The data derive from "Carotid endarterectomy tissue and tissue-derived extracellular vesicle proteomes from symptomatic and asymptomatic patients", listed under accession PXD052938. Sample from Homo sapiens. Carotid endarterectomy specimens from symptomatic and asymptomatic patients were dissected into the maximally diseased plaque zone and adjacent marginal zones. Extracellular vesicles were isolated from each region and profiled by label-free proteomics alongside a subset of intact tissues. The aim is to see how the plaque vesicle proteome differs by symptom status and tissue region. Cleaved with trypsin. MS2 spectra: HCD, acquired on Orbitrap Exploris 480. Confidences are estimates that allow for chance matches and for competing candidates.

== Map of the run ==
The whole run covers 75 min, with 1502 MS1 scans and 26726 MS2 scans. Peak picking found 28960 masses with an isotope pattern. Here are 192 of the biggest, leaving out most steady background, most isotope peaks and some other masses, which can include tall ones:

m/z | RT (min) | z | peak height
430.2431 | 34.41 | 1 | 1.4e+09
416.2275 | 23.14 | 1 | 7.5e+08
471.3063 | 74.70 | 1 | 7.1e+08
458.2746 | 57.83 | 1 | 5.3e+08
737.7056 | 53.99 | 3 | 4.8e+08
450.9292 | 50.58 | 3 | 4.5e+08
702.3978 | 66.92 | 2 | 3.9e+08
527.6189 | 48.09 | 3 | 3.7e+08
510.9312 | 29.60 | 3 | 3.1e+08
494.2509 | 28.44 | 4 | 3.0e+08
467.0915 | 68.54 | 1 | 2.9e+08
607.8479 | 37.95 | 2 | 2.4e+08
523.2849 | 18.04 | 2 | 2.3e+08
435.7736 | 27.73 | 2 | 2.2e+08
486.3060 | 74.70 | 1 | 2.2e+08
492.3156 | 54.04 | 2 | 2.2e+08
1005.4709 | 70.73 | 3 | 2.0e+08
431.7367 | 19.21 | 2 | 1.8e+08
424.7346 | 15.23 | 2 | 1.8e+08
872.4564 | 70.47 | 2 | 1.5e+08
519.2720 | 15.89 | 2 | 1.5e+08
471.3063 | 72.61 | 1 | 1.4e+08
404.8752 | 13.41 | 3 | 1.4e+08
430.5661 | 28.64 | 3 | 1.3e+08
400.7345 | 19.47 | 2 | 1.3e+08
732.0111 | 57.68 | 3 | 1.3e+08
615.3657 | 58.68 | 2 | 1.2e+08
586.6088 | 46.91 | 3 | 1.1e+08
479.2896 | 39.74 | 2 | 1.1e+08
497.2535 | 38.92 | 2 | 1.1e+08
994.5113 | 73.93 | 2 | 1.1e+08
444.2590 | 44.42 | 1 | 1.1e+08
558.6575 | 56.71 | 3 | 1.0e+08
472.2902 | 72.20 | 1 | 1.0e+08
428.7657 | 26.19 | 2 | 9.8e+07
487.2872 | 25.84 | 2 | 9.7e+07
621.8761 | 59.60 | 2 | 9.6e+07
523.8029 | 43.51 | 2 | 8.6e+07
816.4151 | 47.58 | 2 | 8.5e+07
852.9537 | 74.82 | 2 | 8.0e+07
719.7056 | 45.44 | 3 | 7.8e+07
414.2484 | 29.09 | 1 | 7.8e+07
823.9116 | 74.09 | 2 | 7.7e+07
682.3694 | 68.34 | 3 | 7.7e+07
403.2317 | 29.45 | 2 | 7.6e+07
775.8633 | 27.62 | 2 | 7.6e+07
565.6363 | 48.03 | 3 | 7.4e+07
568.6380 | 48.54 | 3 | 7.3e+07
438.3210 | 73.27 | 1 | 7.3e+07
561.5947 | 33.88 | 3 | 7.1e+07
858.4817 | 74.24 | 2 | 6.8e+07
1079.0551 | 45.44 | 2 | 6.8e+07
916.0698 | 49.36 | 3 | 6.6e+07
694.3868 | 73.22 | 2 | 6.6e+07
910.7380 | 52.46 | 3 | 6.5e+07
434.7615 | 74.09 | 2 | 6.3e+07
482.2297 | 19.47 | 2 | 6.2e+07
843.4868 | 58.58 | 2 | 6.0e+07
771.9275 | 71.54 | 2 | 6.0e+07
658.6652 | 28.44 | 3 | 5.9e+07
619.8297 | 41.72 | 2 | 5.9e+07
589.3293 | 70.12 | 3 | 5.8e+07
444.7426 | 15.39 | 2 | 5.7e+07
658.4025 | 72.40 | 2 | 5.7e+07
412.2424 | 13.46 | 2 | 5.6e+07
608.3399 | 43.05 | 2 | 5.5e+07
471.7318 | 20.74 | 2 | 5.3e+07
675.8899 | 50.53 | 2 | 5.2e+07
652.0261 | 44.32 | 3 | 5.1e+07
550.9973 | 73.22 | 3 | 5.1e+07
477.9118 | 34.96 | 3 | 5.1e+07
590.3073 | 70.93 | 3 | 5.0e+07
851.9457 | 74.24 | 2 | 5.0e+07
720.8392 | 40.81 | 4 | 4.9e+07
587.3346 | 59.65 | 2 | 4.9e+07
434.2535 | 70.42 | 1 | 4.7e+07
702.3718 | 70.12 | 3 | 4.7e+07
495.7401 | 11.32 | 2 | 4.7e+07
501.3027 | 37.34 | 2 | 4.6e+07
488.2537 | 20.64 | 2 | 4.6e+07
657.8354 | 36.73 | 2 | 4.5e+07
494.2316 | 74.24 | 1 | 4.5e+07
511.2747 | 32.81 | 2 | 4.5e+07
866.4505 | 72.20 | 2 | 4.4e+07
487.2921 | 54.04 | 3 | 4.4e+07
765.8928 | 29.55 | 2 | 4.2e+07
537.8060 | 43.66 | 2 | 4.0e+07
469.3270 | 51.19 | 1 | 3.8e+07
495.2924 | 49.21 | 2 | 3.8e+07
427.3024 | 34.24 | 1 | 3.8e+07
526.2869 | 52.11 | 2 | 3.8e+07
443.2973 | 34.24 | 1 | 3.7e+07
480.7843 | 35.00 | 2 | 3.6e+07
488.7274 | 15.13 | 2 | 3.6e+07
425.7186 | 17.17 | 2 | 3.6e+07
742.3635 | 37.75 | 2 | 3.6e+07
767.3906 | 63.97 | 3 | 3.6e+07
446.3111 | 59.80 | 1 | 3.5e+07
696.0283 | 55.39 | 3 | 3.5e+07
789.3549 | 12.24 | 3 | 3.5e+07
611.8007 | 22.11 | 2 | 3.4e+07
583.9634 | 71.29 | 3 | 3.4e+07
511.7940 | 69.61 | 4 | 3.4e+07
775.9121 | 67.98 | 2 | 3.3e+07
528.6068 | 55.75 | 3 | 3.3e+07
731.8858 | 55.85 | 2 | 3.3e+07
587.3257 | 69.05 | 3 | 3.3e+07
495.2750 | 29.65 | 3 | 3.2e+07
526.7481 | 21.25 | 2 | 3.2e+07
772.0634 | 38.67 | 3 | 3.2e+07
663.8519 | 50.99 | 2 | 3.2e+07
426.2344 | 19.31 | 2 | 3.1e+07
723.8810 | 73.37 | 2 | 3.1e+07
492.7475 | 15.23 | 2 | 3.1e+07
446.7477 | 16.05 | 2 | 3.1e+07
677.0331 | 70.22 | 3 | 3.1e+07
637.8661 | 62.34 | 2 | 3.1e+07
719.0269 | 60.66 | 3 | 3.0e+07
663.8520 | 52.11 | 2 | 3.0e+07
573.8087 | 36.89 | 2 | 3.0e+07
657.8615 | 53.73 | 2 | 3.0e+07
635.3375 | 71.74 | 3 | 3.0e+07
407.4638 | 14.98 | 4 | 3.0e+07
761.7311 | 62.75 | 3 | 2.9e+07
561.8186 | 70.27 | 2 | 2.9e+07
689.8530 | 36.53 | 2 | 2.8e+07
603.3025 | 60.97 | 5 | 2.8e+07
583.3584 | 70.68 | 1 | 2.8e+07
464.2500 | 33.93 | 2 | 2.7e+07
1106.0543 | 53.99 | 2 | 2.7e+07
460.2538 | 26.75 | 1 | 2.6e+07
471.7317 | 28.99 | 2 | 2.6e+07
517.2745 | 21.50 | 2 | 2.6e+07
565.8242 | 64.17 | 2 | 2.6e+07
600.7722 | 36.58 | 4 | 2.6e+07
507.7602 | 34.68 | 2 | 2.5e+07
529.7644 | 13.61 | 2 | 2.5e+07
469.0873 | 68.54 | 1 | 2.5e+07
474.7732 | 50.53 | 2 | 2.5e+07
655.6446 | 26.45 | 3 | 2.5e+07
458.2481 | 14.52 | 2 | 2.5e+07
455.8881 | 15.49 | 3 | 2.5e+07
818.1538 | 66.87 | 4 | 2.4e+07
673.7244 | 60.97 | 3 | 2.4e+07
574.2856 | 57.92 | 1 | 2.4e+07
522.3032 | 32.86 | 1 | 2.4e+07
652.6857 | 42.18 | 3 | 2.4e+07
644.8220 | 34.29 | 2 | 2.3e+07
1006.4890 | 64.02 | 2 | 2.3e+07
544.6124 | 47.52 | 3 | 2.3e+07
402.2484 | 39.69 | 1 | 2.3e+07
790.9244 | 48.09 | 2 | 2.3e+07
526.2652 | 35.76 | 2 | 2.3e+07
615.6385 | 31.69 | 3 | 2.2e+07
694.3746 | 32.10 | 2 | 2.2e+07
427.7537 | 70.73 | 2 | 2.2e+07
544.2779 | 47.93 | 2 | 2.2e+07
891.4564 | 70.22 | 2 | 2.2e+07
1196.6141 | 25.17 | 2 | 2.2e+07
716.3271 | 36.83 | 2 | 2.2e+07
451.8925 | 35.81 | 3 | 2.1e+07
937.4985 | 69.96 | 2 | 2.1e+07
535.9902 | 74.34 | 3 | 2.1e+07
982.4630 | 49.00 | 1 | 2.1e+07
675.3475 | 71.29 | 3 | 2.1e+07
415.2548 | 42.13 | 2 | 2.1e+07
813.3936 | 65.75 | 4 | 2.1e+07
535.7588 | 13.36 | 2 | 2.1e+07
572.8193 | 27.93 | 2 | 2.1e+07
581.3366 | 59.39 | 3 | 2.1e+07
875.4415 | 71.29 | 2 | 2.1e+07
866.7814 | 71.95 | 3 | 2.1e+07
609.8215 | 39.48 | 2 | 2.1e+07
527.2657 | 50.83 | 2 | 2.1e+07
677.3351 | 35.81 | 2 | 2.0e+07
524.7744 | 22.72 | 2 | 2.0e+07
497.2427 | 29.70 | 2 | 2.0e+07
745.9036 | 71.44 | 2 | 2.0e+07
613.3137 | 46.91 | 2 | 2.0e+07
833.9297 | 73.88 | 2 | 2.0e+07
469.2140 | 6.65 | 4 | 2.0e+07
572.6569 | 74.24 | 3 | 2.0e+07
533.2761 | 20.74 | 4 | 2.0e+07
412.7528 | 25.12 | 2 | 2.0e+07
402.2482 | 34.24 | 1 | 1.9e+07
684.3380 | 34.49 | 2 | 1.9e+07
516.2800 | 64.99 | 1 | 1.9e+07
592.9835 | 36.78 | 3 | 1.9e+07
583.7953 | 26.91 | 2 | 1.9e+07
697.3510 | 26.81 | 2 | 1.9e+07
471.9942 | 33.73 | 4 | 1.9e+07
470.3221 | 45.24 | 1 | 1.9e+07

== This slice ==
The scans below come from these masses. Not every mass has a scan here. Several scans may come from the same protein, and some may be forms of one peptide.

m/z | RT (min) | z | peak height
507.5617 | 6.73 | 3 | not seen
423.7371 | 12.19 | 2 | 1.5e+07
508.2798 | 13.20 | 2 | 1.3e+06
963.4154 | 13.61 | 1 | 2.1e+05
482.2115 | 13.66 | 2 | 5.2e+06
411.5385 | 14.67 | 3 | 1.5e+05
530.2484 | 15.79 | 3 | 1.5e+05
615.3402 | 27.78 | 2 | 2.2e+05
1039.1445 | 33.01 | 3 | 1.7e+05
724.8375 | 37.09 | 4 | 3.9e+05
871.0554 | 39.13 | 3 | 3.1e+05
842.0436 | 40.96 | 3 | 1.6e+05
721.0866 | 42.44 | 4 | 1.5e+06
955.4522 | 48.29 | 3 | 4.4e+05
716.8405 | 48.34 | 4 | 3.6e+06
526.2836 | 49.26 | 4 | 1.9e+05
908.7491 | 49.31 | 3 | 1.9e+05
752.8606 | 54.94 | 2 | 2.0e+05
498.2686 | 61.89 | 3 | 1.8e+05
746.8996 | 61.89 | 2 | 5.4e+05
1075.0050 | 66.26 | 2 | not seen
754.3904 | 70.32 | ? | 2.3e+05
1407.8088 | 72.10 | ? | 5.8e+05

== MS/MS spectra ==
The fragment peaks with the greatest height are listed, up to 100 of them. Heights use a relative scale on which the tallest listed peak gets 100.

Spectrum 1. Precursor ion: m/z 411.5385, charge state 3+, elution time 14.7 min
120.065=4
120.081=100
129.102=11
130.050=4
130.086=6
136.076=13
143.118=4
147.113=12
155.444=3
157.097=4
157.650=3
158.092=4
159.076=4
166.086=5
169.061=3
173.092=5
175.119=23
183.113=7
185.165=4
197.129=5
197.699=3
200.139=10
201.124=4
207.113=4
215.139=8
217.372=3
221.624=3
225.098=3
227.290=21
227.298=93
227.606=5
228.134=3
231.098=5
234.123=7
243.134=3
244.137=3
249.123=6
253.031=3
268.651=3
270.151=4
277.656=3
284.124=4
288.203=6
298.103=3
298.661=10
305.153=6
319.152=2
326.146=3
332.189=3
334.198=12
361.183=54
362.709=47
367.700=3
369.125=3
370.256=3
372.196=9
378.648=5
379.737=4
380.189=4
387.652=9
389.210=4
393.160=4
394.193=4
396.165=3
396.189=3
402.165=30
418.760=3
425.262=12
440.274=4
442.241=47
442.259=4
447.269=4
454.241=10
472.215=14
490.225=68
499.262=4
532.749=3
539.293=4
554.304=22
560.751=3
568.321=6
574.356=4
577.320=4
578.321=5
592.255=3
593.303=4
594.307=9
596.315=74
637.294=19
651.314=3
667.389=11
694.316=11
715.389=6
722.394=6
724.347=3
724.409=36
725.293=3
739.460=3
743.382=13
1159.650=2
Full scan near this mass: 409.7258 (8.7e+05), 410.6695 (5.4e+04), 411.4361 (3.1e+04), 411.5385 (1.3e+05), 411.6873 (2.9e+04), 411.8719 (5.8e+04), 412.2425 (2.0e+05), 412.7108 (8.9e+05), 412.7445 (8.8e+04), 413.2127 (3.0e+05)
Possible identities:
1. LRGDPGFEGER: 99%
Annotated peaks: {"120.081": "F immonium", "158.092": "y1-NH3", "175.119": "y1", "221.624": "b4++", "270.151": "b5++", "298.661": "b6++", "319.152": "y5++", "361.183": "y3", "372.196": "b7++", "396.189": "y7++", "442.241": "b4", "472.215": "y4-H2O", "490.225": "y4", "539.293": "b5", "568.321": "a6", "596.315": "b6", "637.294": "y5", "694.316": "y6", "715.389": "a7", "743.382": "b7"}

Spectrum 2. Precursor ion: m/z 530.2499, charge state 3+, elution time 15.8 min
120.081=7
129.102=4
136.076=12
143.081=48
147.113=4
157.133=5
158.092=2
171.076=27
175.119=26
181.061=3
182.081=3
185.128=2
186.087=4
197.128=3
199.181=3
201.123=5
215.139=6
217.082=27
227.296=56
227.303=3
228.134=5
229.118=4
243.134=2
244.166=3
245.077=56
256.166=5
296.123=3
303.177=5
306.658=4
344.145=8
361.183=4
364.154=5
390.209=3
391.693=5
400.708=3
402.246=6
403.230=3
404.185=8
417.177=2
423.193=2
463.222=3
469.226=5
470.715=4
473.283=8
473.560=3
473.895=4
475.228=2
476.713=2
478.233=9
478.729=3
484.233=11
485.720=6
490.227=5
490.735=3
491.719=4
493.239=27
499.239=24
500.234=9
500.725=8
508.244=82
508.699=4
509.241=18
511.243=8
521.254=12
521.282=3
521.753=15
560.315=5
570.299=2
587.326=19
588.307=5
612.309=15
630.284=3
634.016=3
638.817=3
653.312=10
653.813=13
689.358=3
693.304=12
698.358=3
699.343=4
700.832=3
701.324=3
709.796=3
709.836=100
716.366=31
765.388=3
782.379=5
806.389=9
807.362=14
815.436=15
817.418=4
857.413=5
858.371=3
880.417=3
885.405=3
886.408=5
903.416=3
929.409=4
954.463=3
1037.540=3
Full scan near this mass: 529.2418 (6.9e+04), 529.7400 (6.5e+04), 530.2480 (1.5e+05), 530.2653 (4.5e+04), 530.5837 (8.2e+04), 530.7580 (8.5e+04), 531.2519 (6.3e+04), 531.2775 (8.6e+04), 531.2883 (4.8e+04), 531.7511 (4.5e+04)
Possible identities:
1. GP(ox)P(ox)GLRGDP(ox)GFEGER: 40%
Annotated peaks: {"120.081": "F immonium", "143.081": "a2", "158.092": "y1-NH3", "171.076": "b2", "175.119": "y1", "361.183": "y3", "391.693": "b8++", "404.185": "y7++", "473.560": "y13+++", "473.895": "y13+++ 13C", "490.227": "y4", "511.243": "y14+++", "612.309": "int(P(ox)GLRGD)", "653.312": "y12++", "653.813": "y12++ 13C", "700.832": "y13-H2O++", "701.324": "y13-NH3++", "709.836": "y13++", "782.379": "b8", "807.362": "y7"}

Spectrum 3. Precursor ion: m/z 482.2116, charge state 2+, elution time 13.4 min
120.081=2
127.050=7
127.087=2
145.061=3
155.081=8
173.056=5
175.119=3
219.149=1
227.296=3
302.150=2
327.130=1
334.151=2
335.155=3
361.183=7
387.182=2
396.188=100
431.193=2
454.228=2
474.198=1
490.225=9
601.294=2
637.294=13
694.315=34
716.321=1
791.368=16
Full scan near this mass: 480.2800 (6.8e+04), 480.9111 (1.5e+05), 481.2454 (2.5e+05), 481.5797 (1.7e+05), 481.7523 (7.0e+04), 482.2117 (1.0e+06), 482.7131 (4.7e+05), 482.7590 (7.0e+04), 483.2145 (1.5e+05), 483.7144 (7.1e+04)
Against scan 1, the neutral mass is about 269.19 Da lighter. Shared peaks include scan 1's y1, y3, y4, y5, y6 and y7++. Moved by the same mass: that scan's b4 to 173.056 (b2 here), b6 to 327.130 (b4 here), b7 to 474.198 (b5 here).
Possible identities:
1. GDPGFEGER: 99%
Annotated peaks: {"120.081": "F immonium", "127.087": "int(PG-CO)", "145.061": "a2", "155.081": "int(PG)", "173.056": "b2", "175.119": "y1", "302.150": "int(PGF)", "327.130": "b4", "361.183": "y3", "387.182": "y7-H2O++", "396.188": "y7++", "431.193": "int(PGFE)", "474.198": "b5", "490.225": "y4", "637.294": "y5", "694.315": "y6", "791.368": "y7"}

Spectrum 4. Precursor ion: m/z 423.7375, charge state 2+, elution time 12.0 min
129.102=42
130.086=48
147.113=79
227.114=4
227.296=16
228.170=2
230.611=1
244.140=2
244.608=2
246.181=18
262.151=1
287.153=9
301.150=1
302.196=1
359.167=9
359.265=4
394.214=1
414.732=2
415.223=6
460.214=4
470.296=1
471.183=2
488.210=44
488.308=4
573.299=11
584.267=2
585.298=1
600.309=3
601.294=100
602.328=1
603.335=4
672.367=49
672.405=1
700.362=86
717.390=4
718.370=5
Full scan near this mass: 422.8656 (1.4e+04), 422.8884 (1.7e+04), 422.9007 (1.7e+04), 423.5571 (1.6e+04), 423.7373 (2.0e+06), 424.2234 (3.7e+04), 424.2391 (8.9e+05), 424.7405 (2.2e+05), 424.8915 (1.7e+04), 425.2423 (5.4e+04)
Possible identities:
1. SRDELVK: 98%
Annotated peaks: {"129.102": "y1-H2O", "130.086": "y1-NH3", "147.113": "y1", "227.114": "b2-NH3", "228.170": "y2-H2O", "244.140": "b2", "244.608": "b4++", "246.181": "y2", "301.150": "b5++", "359.167": "b3", "359.265": "y3", "414.732": "precursor-H2O++", "415.223": "precursor-NH3++", "460.214": "a4", "470.296": "y4-H2O", "471.183": "b4-NH3", "488.210": "b4", "488.308": "y4", "573.299": "a5", "584.267": "b5-NH3", "601.294": "b5", "603.335": "y5", "672.367": "a6", "700.362": "b6"}

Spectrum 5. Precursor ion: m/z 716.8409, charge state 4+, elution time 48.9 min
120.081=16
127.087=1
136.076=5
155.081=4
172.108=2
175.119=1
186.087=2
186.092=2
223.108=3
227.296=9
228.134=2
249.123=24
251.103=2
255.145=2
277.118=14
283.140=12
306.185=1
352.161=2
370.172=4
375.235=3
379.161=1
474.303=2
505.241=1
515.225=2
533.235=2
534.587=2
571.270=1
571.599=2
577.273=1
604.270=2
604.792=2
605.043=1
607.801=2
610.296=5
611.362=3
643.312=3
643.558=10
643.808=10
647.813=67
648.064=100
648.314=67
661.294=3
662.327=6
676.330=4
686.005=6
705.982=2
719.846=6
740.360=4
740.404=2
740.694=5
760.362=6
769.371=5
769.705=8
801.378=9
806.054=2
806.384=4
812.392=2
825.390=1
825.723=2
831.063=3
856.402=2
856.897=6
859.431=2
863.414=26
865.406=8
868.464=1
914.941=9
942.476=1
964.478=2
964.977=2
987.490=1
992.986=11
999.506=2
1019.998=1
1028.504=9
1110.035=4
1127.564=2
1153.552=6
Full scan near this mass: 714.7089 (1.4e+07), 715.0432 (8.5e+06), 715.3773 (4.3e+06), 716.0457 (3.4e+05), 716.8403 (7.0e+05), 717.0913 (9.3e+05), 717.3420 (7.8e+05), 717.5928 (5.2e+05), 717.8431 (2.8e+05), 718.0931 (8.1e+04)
Possible identities:
1. FEPGQSYAGVVQYSHSQMQEHVSLR: 99%
Annotated peaks: {"120.081": "F immonium", "136.076": "Y immonium", "175.119": "y1", "228.134": "int(AGV)", "249.123": "a2", "277.118": "b2", "283.140": "int(PGQ)", "306.185": "y5++", "370.172": "int(PGQS)", "375.235": "y3", "379.161": "int(QSY)", "474.303": "y4", "533.235": "int(PGQSY)", "534.587": "y13+++", "577.273": "y14+++", "604.270": "int(PGQSYA)", "607.801": "y10++", "610.296": "y15+++", "611.362": "y5", "647.813": "y23++++", "648.064": "y23++++ 13C", "648.314": "y23++++ 13C2", "662.327": "y17+++", "676.330": "y11++", "686.005": "y18+++", "719.846": "y12++", "740.360": "y19+++", "740.404": "y6", "740.694": "y19+++ 13C", "769.371": "y20+++", "769.705": "y20+++ 13C", "801.378": "y13++", "831.063": "y22+++", "856.402": "y14-H2O++", "856.897": "y14-NH3++", "863.414": "y23+++", "865.406": "y14++", "868.464": "y7", "914.941": "y15++", "964.478": "y16++", "964.977": "y16++ 13C", "992.986": "y17++", "999.506": "y8", "1019.998": "y18-NH3++", "1028.504": "y18++", "1110.035": "y19++", "1127.564": "y9", "1153.552": "y20++"}

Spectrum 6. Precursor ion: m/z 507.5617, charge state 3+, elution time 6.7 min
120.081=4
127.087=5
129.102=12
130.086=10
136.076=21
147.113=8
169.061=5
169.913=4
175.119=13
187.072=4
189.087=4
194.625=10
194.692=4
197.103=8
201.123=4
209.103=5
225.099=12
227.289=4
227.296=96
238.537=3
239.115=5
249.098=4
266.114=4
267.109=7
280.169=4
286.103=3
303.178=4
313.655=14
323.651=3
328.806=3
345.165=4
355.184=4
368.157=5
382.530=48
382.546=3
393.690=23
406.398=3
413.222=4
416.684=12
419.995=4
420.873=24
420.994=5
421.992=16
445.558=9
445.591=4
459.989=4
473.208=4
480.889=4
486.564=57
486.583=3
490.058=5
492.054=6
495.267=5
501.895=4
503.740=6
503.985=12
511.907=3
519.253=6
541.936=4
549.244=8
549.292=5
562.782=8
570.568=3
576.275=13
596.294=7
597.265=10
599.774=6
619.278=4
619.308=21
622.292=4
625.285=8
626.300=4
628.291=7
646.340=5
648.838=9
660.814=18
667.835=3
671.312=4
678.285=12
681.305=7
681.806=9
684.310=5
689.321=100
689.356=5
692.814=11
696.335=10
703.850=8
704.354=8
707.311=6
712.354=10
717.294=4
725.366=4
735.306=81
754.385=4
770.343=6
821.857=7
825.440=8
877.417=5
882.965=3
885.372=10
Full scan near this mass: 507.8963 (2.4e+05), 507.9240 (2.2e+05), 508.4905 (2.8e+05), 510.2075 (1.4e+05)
Possible identities:
1. GYRGDEGPP(ox)GSEGAR: 90%
Annotated peaks: {"136.076": "Y immonium", "175.119": "y1", "303.178": "y3", "345.165": "y7++", "368.157": "b7++", "393.690": "y8++", "416.684": "b8++", "473.208": "b9++", "519.253": "y5", "549.244": "b5", "576.275": "y6", "671.312": "y7-H2O", "678.285": "b6", "689.321": "y7", "707.311": "a7", "717.294": "b7-H2O", "735.306": "b7"}

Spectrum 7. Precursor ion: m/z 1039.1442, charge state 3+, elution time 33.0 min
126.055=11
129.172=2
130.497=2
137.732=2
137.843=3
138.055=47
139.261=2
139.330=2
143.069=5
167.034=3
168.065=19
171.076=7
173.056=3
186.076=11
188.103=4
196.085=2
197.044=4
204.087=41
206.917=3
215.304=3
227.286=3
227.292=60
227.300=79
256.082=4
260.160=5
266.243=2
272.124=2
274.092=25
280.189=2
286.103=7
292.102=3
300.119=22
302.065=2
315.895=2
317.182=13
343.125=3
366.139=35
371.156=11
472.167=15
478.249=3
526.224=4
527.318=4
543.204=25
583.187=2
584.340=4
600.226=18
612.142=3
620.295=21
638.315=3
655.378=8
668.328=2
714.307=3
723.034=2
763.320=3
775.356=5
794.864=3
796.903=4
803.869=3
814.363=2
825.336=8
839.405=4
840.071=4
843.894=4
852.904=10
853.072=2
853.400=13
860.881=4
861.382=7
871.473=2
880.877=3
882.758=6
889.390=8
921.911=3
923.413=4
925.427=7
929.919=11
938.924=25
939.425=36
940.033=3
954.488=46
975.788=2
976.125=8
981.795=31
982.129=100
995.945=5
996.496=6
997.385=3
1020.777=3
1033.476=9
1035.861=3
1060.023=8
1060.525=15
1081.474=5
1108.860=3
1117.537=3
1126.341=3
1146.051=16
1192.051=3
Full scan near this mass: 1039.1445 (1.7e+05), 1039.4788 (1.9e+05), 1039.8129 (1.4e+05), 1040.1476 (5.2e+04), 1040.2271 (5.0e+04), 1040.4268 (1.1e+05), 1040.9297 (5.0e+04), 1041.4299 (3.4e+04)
Possible identities:
1. GDP(ox)GEAGPQGDQGREGPVGVP(ox)GDP(ox)GEAGPIGP(ox)K: 75%
Annotated peaks: {"173.056": "b2", "260.160": "y2", "286.103": "b3", "300.119": "int(P(ox)GE)", "317.182": "y3", "343.125": "b4", "371.156": "int(P(ox)GEA)", "472.167": "b5", "526.224": "int(PQGDQ)", "527.318": "y5", "543.204": "b6", "584.340": "y6", "600.226": "b7", "620.295": "y13++", "655.378": "y7", "825.336": "b9", "860.881": "b18++", "861.382": "b18++ 13C", "880.877": "b19-NH3++", "889.390": "b19++", "929.919": "b20-H2O++", "938.924": "b20++", "939.425": "b20++ 13C", "954.488": "y10", "981.795": "y31+++", "982.129": "y31+++ 13C", "997.385": "b11", "1033.476": "precursor-NH3+++", "1060.023": "y22++", "1060.525": "y22++ 13C", "1081.474": "b23++", "1117.537": "y23++", "1146.051": "y24++"}

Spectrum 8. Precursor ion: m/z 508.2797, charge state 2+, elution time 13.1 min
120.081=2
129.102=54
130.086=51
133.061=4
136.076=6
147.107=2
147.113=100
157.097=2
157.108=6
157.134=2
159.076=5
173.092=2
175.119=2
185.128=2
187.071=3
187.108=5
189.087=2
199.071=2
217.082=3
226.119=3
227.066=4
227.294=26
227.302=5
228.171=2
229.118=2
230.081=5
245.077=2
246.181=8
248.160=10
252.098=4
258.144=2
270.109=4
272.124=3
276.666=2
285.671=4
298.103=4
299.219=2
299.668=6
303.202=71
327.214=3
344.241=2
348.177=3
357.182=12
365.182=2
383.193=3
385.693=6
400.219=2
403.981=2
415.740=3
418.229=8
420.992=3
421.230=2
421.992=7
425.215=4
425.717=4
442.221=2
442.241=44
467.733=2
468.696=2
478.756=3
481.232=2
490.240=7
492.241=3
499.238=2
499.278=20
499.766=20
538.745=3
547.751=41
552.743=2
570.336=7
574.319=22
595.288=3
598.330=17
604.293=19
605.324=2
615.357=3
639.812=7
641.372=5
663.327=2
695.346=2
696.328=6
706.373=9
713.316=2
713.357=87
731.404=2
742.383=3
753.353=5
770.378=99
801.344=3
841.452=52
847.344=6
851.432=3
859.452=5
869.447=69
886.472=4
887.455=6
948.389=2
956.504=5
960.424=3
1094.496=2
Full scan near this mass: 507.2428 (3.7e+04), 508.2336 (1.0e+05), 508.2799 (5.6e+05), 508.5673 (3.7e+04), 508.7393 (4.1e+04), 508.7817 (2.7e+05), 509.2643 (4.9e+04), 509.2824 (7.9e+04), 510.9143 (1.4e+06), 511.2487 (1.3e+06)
Possible identities:
1. RGIDGVDGVK: 99%
Annotated peaks: {"129.102": "y1-H2O", "130.086": "y1-NH3", "147.113": "y1", "157.097": "int(GV)", "228.171": "y2-H2O", "229.118": "int(ID)", "246.181": "y2", "272.124": "int(DGV)", "299.219": "a3", "299.668": "b6++", "303.202": "y3", "327.214": "b3", "348.177": "b7-H2O++", "357.182": "b7++", "385.693": "b8++", "400.219": "y4-H2O", "418.229": "y4", "425.215": "b4-NH3", "442.241": "b4", "499.278": "precursor-H2O++", "499.766": "precursor-NH3++", "570.336": "a6", "574.319": "y6", "598.330": "b6", "695.346": "b7-H2O", "696.328": "b7-NH3", "713.357": "b7", "742.383": "a8", "753.353": "b8-NH3", "770.378": "b8", "841.452": "a9", "851.432": "b9-H2O", "859.452": "y9", "869.447": "b9"}

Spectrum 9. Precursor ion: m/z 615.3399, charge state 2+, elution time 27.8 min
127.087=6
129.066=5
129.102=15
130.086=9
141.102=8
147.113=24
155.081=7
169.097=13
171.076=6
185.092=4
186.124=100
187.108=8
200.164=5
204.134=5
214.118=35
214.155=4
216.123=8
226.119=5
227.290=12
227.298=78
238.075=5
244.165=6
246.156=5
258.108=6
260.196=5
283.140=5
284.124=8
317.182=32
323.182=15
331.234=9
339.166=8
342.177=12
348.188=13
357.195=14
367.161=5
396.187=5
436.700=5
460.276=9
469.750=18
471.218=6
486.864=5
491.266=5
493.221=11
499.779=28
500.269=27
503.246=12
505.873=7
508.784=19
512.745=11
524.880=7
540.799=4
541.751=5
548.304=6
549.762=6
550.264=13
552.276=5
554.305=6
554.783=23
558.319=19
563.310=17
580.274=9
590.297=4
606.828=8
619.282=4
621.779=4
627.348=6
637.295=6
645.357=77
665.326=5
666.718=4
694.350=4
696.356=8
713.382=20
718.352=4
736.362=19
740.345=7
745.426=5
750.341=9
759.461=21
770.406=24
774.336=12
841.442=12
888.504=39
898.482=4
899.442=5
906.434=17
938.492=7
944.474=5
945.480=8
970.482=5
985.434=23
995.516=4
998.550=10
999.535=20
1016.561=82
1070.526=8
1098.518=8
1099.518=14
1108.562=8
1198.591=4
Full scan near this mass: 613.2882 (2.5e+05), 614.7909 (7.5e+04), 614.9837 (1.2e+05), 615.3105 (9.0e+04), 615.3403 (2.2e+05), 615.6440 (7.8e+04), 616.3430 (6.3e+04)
Possible identities:
1. NVQELK(cm)EAIK: 70%
Annotated peaks: {"129.102": "y1-H2O", "130.086": "y1-NH3", "147.113": "y1", "186.124": "a2", "214.118": "b2", "260.196": "y2", "331.234": "y3", "342.177": "b3", "460.276": "y4", "471.218": "b4", "499.779": "y8-H2O++", "500.269": "y8-NH3++", "508.784": "y8++", "558.319": "y9++", "606.828": "precursor-NH3++", "759.461": "y6", "770.406": "b6", "888.504": "y7", "899.442": "b7", "970.482": "b8", "998.550": "y8-H2O", "999.535": "y8-NH3", "1016.561": "y8"}

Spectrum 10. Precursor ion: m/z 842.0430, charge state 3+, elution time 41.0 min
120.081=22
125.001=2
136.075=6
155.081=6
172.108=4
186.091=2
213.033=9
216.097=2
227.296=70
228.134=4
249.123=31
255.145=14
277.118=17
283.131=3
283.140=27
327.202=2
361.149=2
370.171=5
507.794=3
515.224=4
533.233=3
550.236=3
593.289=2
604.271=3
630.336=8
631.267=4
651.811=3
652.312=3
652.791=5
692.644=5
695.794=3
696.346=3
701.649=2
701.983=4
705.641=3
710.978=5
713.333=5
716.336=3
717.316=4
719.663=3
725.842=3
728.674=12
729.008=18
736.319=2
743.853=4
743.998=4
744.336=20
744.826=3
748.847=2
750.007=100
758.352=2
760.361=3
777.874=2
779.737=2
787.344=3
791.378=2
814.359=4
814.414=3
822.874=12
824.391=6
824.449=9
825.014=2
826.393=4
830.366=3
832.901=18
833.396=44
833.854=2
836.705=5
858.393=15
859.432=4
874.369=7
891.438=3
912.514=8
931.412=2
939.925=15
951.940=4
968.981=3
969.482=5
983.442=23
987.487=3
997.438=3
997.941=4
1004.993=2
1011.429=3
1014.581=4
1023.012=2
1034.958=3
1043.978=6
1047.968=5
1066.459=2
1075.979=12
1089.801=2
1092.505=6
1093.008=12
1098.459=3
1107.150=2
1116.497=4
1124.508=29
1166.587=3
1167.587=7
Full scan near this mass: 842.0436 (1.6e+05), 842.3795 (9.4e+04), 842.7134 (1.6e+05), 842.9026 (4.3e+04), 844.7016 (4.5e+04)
Against scan 5, the neutral mass is about 340.23 Da lighter. The peaks in common include that scan's b2. Moved by the same mass, divided by the ion's charge: scan 5's y9 to 787.344 (y6 here), y13++ to 631.267 (y10++ here), y15++ to 744.826 (y12++ here), y17++ to 822.874 (y14++ here), y18++ to 858.393 (y15++ here).
Possible identities:
1. FEPGQSYAGVVQYSHSQM(ox)QEHV: 99%
Annotated peaks: {"120.081": "F immonium", "136.075": "Y immonium", "228.134": "int(AGV)", "249.123": "a2", "255.145": "y2", "277.118": "b2", "283.140": "int(PGQ)", "327.202": "int(VVQ)", "370.171": "int(PGQS)", "533.233": "int(PGQSY)", "604.271": "int(PGQSYA)", "631.267": "y10++", "736.319": "y12-NH3++", "744.826": "y12++", "750.007": "y20+++", "787.344": "y6", "814.359": "y14-NH3++", "822.874": "y14++", "826.393": "y15-CH4SO++", "858.393": "y15++", "874.369": "y7", "931.412": "y16-NH3++", "939.925": "y16++", "983.442": "y17++", "997.941": "b18-H2O++", "1011.429": "y8", "1043.978": "y19-CH4SO++", "1075.979": "y19++", "1092.505": "y20-CH4SO++", "1093.008": "y20-CH4SO++ 13C", "1098.459": "y9", "1124.508": "y20++"}

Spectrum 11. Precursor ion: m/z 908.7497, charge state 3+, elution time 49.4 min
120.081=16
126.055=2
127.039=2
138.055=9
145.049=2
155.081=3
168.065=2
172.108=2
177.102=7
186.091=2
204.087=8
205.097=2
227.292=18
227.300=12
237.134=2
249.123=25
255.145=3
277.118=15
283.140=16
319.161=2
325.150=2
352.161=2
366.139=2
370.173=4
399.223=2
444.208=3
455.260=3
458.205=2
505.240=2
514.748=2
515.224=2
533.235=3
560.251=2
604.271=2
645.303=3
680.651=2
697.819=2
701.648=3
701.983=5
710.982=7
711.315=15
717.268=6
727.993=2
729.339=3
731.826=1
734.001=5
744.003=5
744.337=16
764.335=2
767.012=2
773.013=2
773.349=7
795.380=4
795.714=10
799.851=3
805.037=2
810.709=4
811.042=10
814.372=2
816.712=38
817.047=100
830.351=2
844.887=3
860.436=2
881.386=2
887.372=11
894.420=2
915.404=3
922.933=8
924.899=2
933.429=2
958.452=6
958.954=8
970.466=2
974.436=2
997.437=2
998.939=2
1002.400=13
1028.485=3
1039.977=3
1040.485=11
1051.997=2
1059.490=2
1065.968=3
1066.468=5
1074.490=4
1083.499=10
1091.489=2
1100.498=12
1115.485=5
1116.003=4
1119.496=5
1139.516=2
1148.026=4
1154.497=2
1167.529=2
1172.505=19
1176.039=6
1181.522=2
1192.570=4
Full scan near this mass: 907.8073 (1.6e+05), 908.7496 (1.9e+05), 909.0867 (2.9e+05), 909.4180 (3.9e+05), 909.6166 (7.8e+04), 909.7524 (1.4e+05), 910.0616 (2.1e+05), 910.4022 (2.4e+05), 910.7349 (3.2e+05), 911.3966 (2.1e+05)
Relative to scan 10, the neutral mass is about 200.12 Da heavier. Shared peaks include scan 10's b2. Moved by the same mass, divided by the ion's charge: that scan's y2 to 455.260 (y4 here), y7 to 1074.490 (y9 here), y12++ to 844.887 (y14++ here), y14++ to 922.933 (y16++ here), y15++ to 958.452 (y17++ here).
Possible identities:
1. FEPGQSYAGVVQYSHSQM(ox)QEHVSL: 90%
Annotated peaks: {"120.081": "F immonium", "249.123": "a2", "277.118": "b2", "455.260": "y4", "816.712": "y22+++", "817.047": "y22+++ 13C", "844.887": "y14++", "894.420": "y15++", "922.933": "y16++", "933.429": "b17++", "958.452": "y17++", "958.954": "y17++ 13C", "1039.977": "y18++", "1074.490": "y9", "1083.499": "y19++", "1167.529": "y21-NH3++", "1176.039": "y21++"}

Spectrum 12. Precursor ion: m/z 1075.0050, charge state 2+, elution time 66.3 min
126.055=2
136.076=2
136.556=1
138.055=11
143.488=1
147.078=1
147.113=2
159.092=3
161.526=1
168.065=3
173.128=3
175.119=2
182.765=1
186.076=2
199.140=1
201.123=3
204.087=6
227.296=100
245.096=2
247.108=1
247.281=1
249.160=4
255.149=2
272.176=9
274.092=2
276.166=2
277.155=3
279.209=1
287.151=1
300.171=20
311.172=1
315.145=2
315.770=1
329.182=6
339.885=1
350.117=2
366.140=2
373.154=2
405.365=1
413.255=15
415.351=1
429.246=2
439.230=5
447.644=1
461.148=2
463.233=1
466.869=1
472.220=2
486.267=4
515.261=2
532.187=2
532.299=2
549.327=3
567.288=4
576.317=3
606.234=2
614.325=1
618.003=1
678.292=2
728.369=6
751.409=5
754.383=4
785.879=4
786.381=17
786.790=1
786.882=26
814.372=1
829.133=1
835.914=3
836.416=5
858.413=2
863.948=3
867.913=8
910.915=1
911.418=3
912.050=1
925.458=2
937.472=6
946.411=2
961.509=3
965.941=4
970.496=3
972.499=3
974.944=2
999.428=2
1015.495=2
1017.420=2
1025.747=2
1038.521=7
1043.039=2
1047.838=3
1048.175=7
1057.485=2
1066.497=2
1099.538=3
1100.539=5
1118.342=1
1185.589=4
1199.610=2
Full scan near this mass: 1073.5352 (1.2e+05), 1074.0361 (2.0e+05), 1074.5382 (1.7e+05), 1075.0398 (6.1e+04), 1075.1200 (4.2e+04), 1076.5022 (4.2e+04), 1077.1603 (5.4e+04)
Possible identities:
1. SLQWM(diox)AGGTFTGEALQYTR: 90%
Annotated peaks: {"136.076": "Y immonium", "159.092": "W immonium", "173.128": "a2", "175.119": "y1", "201.123": "b2", "276.166": "y2", "311.172": "b3-H2O", "329.182": "b3", "439.230": "y3", "515.261": "b4", "567.288": "y4", "678.292": "b5", "751.409": "y6", "910.915": "y16++", "911.418": "y16++ 13C", "937.472": "y8", "946.411": "b9-H2O", "965.941": "y17-H2O++", "974.944": "y17++", "1038.521": "y9", "1066.497": "precursor-NH3++", "1185.589": "y10"}

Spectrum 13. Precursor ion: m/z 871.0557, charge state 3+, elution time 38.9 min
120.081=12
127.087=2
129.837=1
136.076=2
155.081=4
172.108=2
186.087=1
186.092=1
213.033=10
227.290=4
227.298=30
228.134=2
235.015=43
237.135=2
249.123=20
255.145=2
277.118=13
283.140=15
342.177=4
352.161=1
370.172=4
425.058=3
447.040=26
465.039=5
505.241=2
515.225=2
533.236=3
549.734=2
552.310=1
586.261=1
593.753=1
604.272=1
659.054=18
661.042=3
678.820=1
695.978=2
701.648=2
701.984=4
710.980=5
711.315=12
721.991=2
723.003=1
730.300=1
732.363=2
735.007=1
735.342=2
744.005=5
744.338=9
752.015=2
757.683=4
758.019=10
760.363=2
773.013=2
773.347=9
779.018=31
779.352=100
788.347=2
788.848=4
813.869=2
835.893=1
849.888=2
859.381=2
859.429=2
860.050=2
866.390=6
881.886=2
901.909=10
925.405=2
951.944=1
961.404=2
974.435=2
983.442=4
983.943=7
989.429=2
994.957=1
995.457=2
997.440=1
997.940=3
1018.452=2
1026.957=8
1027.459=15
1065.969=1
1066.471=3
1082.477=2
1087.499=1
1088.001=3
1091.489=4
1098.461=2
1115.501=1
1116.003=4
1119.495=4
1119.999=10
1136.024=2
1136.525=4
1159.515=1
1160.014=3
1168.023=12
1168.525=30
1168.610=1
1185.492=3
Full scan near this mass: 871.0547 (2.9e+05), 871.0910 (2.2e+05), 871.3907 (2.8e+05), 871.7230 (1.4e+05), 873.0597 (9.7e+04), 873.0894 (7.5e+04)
Relative to scan 10, the neutral mass is about 87.04 Da heavier. The peaks in common include scan 10's b2. Shifted by that mass, divided by the ion's charge: that scan's y2 to 342.177 (y3 here), y7 to 961.404 (y8 here), y8 to 1098.461 (y9 here), y9 to 1185.492 (y10 here), y12++ to 788.347 (y13++ here).
Possible identities:
1. FEPGQSYAGVVQYSHSQM(ox)QEHVS: 99%
Annotated peaks: {"120.081": "F immonium", "136.076": "Y immonium", "228.134": "int(AGV)", "249.123": "a2", "277.118": "b2", "283.140": "int(PGQ)", "342.177": "y3", "370.172": "int(PGQS)", "533.236": "int(PGQSY)", "549.734": "y9++", "604.272": "int(PGQSYA)", "730.300": "y12-NH3++", "779.018": "y21+++", "788.347": "y13++", "866.390": "y15++", "901.909": "y16++", "961.404": "y8", "974.435": "y17-H2O++", "983.442": "y17++", "983.943": "y17++ 13C", "994.957": "y18-CH4SO++", "995.457": "y18-CH4SO++ 13C", "997.940": "b18-H2O++", "1018.452": "b10-H2O", "1026.957": "y18++", "1027.459": "y18++ 13C", "1082.477": "y19-NH3++", "1087.499": "y20-CH4SO++", "1088.001": "y20-CH4SO++ 13C", "1098.461": "y9", "1119.495": "y20++", "1119.999": "y20++ 13C", "1136.024": "y21-CH4SO++", "1136.525": "y21-CH4SO++ 13C", "1159.515": "y21-NH3++", "1160.014": "y21-NH3++ 13C", "1168.023": "y21++", "1168.525": "y21++ 13C", "1185.492": "y10"}

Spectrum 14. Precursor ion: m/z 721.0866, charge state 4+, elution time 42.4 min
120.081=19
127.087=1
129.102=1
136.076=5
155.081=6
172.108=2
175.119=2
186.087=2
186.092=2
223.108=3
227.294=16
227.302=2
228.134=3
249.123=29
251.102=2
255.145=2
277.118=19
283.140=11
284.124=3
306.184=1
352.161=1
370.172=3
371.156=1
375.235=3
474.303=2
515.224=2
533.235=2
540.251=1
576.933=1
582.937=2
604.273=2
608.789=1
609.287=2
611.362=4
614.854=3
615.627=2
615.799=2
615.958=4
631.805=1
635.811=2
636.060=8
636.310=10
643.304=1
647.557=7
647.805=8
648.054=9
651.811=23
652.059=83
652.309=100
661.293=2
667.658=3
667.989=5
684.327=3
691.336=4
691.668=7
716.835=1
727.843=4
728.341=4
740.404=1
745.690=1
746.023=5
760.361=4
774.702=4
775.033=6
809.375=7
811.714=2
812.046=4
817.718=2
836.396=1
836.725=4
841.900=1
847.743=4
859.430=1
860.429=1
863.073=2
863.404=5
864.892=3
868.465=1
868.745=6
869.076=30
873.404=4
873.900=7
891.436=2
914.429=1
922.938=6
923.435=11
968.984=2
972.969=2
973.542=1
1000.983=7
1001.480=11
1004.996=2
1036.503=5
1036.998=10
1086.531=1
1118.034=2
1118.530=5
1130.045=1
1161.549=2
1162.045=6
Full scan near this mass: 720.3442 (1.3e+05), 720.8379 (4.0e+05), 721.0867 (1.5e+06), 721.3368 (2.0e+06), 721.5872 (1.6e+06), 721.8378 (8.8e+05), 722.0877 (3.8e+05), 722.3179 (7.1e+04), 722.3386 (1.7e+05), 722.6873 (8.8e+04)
Relative to scan 5, the neutral mass is about 16.98 Da heavier. Shared peaks include that scan's b2, y1, y3, y4, y5, y5++, y6 and y7. Shifted by that mass, divided by the ion's charge: scan 5's y14++ to 873.900, y14+++ to 582.937, y15++ to 923.435, y15+++ to 615.958, y16++ to 972.969.
Possible identities:
1. FEPGQSYAGVVQ(deam)YSHSQM(ox)QEHVSLR: 90%
Annotated peaks: {"120.081": "F immonium", "136.076": "Y immonium", "175.119": "y1", "228.134": "int(AGV)", "249.123": "a2", "277.118": "b2", "283.140": "int(PGQ)", "284.124": "int(EPG)", "306.184": "y5++", "370.172": "int(PGQS)", "375.235": "y3", "474.303": "y4", "533.235": "int(PGQSY)", "582.937": "y14+++", "604.273": "int(PGQSYA)", "611.362": "y5", "615.799": "y10++", "615.958": "y15+++", "652.059": "y23++++", "652.309": "y23++++ 13C", "667.989": "y17+++", "684.327": "y11++", "691.668": "y18+++", "716.835": "precursor-NH3++++", "727.843": "y12++", "728.341": "y12++ 13C", "740.404": "y6", "746.023": "y19+++", "775.033": "y20+++", "809.375": "y13++", "817.718": "y21+++", "836.725": "y22+++", "841.900": "y14-CH4SO++", "864.892": "y14-H2O++", "868.465": "y7", "869.076": "y23+++", "873.900": "y14++", "891.436": "y15-CH4SO++", "914.429": "y15-H2O++", "923.435": "y15++", "972.969": "y16++", "1001.480": "y17++", "1004.996": "y18-CH4SO++", "1036.998": "y18++", "1086.531": "y19-CH4SO++", "1118.530": "y19++", "1130.045": "y20-CH4SO++", "1162.045": "y20++"}

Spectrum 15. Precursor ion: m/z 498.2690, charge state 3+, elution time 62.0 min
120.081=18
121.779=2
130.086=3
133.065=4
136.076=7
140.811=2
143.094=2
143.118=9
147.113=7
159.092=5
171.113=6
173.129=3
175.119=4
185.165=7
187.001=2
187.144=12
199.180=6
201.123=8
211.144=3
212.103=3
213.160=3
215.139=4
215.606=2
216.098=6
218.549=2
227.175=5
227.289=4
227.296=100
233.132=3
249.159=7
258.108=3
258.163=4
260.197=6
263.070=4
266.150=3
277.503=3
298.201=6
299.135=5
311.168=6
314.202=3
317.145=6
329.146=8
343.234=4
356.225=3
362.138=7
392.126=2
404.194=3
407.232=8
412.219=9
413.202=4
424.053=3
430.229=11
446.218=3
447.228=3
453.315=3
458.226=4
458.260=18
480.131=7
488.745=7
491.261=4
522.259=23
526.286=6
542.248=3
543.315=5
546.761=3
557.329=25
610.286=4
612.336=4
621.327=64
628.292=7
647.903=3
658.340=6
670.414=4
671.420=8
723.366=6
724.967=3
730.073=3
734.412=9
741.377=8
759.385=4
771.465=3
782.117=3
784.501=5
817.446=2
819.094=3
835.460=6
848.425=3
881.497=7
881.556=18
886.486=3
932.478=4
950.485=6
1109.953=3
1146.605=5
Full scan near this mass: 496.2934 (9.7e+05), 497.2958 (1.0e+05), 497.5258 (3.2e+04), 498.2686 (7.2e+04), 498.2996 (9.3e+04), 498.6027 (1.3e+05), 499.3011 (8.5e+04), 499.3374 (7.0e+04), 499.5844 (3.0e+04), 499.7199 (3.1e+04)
Possible identities:
1. ISQTIDTIVDM(ox)IK: 99%
Annotated peaks: {"130.086": "y1-NH3", "147.113": "y1", "173.129": "a2", "201.123": "b2", "260.197": "y2", "299.135": "int(SQT-H2O)", "311.168": "y5++", "317.145": "int(SQT)", "343.234": "y3-CH4SO", "362.138": "int(VDM(ox))", "407.232": "y3", "412.219": "b4-H2O", "413.202": "b4-NH3", "430.229": "b4", "458.226": "int(QTID)", "458.260": "y4-CH4SO", "522.259": "y4", "526.286": "b5-NH3", "543.315": "b5", "557.329": "y5-CH4SO", "621.327": "y5", "658.340": "b6", "670.414": "y6-CH4SO", "734.412": "y6", "741.377": "b7-H2O", "759.385": "b7", "771.465": "y7-CH4SO", "817.446": "y7-H2O", "835.460": "y7", "886.486": "y8-CH4SO", "932.478": "y8-H2O", "950.485": "y8", "1146.605": "y10-H2O"}

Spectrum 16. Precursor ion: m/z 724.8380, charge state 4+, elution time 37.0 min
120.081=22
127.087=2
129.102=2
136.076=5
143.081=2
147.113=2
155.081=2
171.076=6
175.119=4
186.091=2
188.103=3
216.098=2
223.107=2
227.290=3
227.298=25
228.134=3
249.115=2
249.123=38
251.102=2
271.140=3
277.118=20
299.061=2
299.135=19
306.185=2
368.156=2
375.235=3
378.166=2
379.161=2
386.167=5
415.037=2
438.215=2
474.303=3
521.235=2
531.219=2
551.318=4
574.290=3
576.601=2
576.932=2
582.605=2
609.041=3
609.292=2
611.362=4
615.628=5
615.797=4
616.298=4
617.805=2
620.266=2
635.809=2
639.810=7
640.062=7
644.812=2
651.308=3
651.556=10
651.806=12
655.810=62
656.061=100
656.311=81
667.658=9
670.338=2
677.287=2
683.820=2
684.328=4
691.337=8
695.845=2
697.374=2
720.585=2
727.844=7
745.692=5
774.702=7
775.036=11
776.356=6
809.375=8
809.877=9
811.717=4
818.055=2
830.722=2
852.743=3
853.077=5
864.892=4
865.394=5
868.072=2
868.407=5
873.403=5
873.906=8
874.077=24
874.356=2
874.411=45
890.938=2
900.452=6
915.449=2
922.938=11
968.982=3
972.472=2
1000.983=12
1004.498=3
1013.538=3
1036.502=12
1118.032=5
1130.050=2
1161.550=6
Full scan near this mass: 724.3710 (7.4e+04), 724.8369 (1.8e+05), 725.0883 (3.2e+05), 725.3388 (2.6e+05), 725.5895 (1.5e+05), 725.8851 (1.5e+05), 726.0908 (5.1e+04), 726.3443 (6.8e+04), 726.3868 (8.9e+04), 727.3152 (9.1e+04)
Against scan 14, the neutral mass is about 15.01 Da heavier. The peaks in common include that scan's y3, y4, y5, y5++, y10++, y11++, y12++ and y13++. Shifted by that mass, divided by the ion's charge: scan 14's y23+++ to 874.077, y23++++ to 655.810.
Possible identities:
1. FEP(ox)GQSYAGVVQYSHSQM(ox)QEHVSLR: 70%
Annotated peaks: {"120.081": "F immonium", "136.076": "Y immonium", "175.119": "y1", "228.134": "int(AGV)", "249.123": "a2", "277.118": "b2", "299.135": "int(P(ox)GQ)", "306.185": "y5++", "375.235": "y3", "379.161": "int(QSY)", "386.167": "int(P(ox)GQS)", "474.303": "y4", "582.605": "y14+++", "611.362": "y5", "615.628": "y15+++", "615.797": "y10++", "616.298": "y10++ 13C", "620.266": "int(P(ox)GQSYA)", "655.810": "y23++++", "656.061": "y23++++ 13C", "656.311": "y23++++ 13C2", "667.658": "y17+++", "684.328": "y11++", "691.337": "y18+++", "695.845": "y12-CH4SO++", "720.585": "precursor-NH3++++", "727.844": "y12++", "745.692": "y19+++", "774.702": "y20+++", "775.036": "y20+++ 13C", "809.375": "y13++", "809.877": "y13++ 13C", "864.892": "y14-NH3++", "865.394": "y14-NH3++ 13C", "873.403": "y14++", "873.906": "y14++ 13C", "874.077": "y23+++", "874.411": "y23+++ 13C", "890.938": "y15-CH4SO++", "922.938": "y15++", "968.982": "y17-CH4SO++", "972.472": "y16++", "1000.983": "y17++", "1004.498": "y18-CH4SO++", "1036.502": "y18++", "1118.032": "y19++", "1161.550": "y20++"}

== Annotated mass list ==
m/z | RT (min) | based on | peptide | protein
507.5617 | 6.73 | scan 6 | GYRGDEGPP(ox)GSEGAR | COL6A1
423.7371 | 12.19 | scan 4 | SRDELVK | COL6A1
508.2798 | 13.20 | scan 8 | RGIDGVDGVK | COL6A1
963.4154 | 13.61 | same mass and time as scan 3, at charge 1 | GDPGFEGER | COL6A1
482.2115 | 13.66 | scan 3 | GDPGFEGER | COL6A1
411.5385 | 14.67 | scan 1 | LRGDPGFEGER | COL6A1
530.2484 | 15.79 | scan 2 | GP(ox)P(ox)GLRGDP(ox)GFEGER (only a guess) | COL6A1, if the peptide is right
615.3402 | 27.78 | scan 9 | NVQELK(cm)EAIK (uncertain) | COL6A1, if the peptide is right
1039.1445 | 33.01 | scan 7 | GDP(ox)GEAGPQGDQGREGPVGVP(ox)GDP(ox)GEAGPIGP(ox)K (uncertain) | COL6A1, if the peptide is right
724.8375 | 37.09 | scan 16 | FEP(ox)GQSYAGVVQYSHSQM(ox)QEHVSLR (uncertain) | COL6A1, if the peptide is right
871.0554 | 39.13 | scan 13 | FEPGQSYAGVVQYSHSQM(ox)QEHVS | COL6A1
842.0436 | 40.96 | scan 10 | FEPGQSYAGVVQYSHSQM(ox)QEHV | COL6A1
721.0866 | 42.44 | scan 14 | FEPGQSYAGVVQ(deam)YSHSQM(ox)QEHVSLR | COL6A1
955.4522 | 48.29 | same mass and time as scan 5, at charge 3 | FEPGQSYAGVVQYSHSQMQEHVSLR | COL6A1
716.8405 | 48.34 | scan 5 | FEPGQSYAGVVQYSHSQMQEHVSLR | COL6A1
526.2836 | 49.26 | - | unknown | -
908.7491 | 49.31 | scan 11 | FEPGQSYAGVVQYSHSQM(ox)QEHVSL | COL6A1
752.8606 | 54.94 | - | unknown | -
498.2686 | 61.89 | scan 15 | ISQTIDTIVDM(ox)IK | COL6A1
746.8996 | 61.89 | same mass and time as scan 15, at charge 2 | ISQTIDTIVDM(ox)IK | COL6A1
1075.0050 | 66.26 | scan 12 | SLQWM(diox)AGGTFTGEALQYTR | COL6A1
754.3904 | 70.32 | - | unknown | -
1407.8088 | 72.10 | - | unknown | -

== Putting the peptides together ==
- Scans 1, 3, 4, 5, 6, 8, 10, 11, 12, 13, 14 and 15: 11 peptides of Collagen alpha-1(VI) chain (COL6A1, P12109). These scans cover residues 228-240, 261-271, 325-334, 476-490, 646-677 and 693-711 of its 1028 residues. Scans 2, 7, 9 and 16 may belong here too.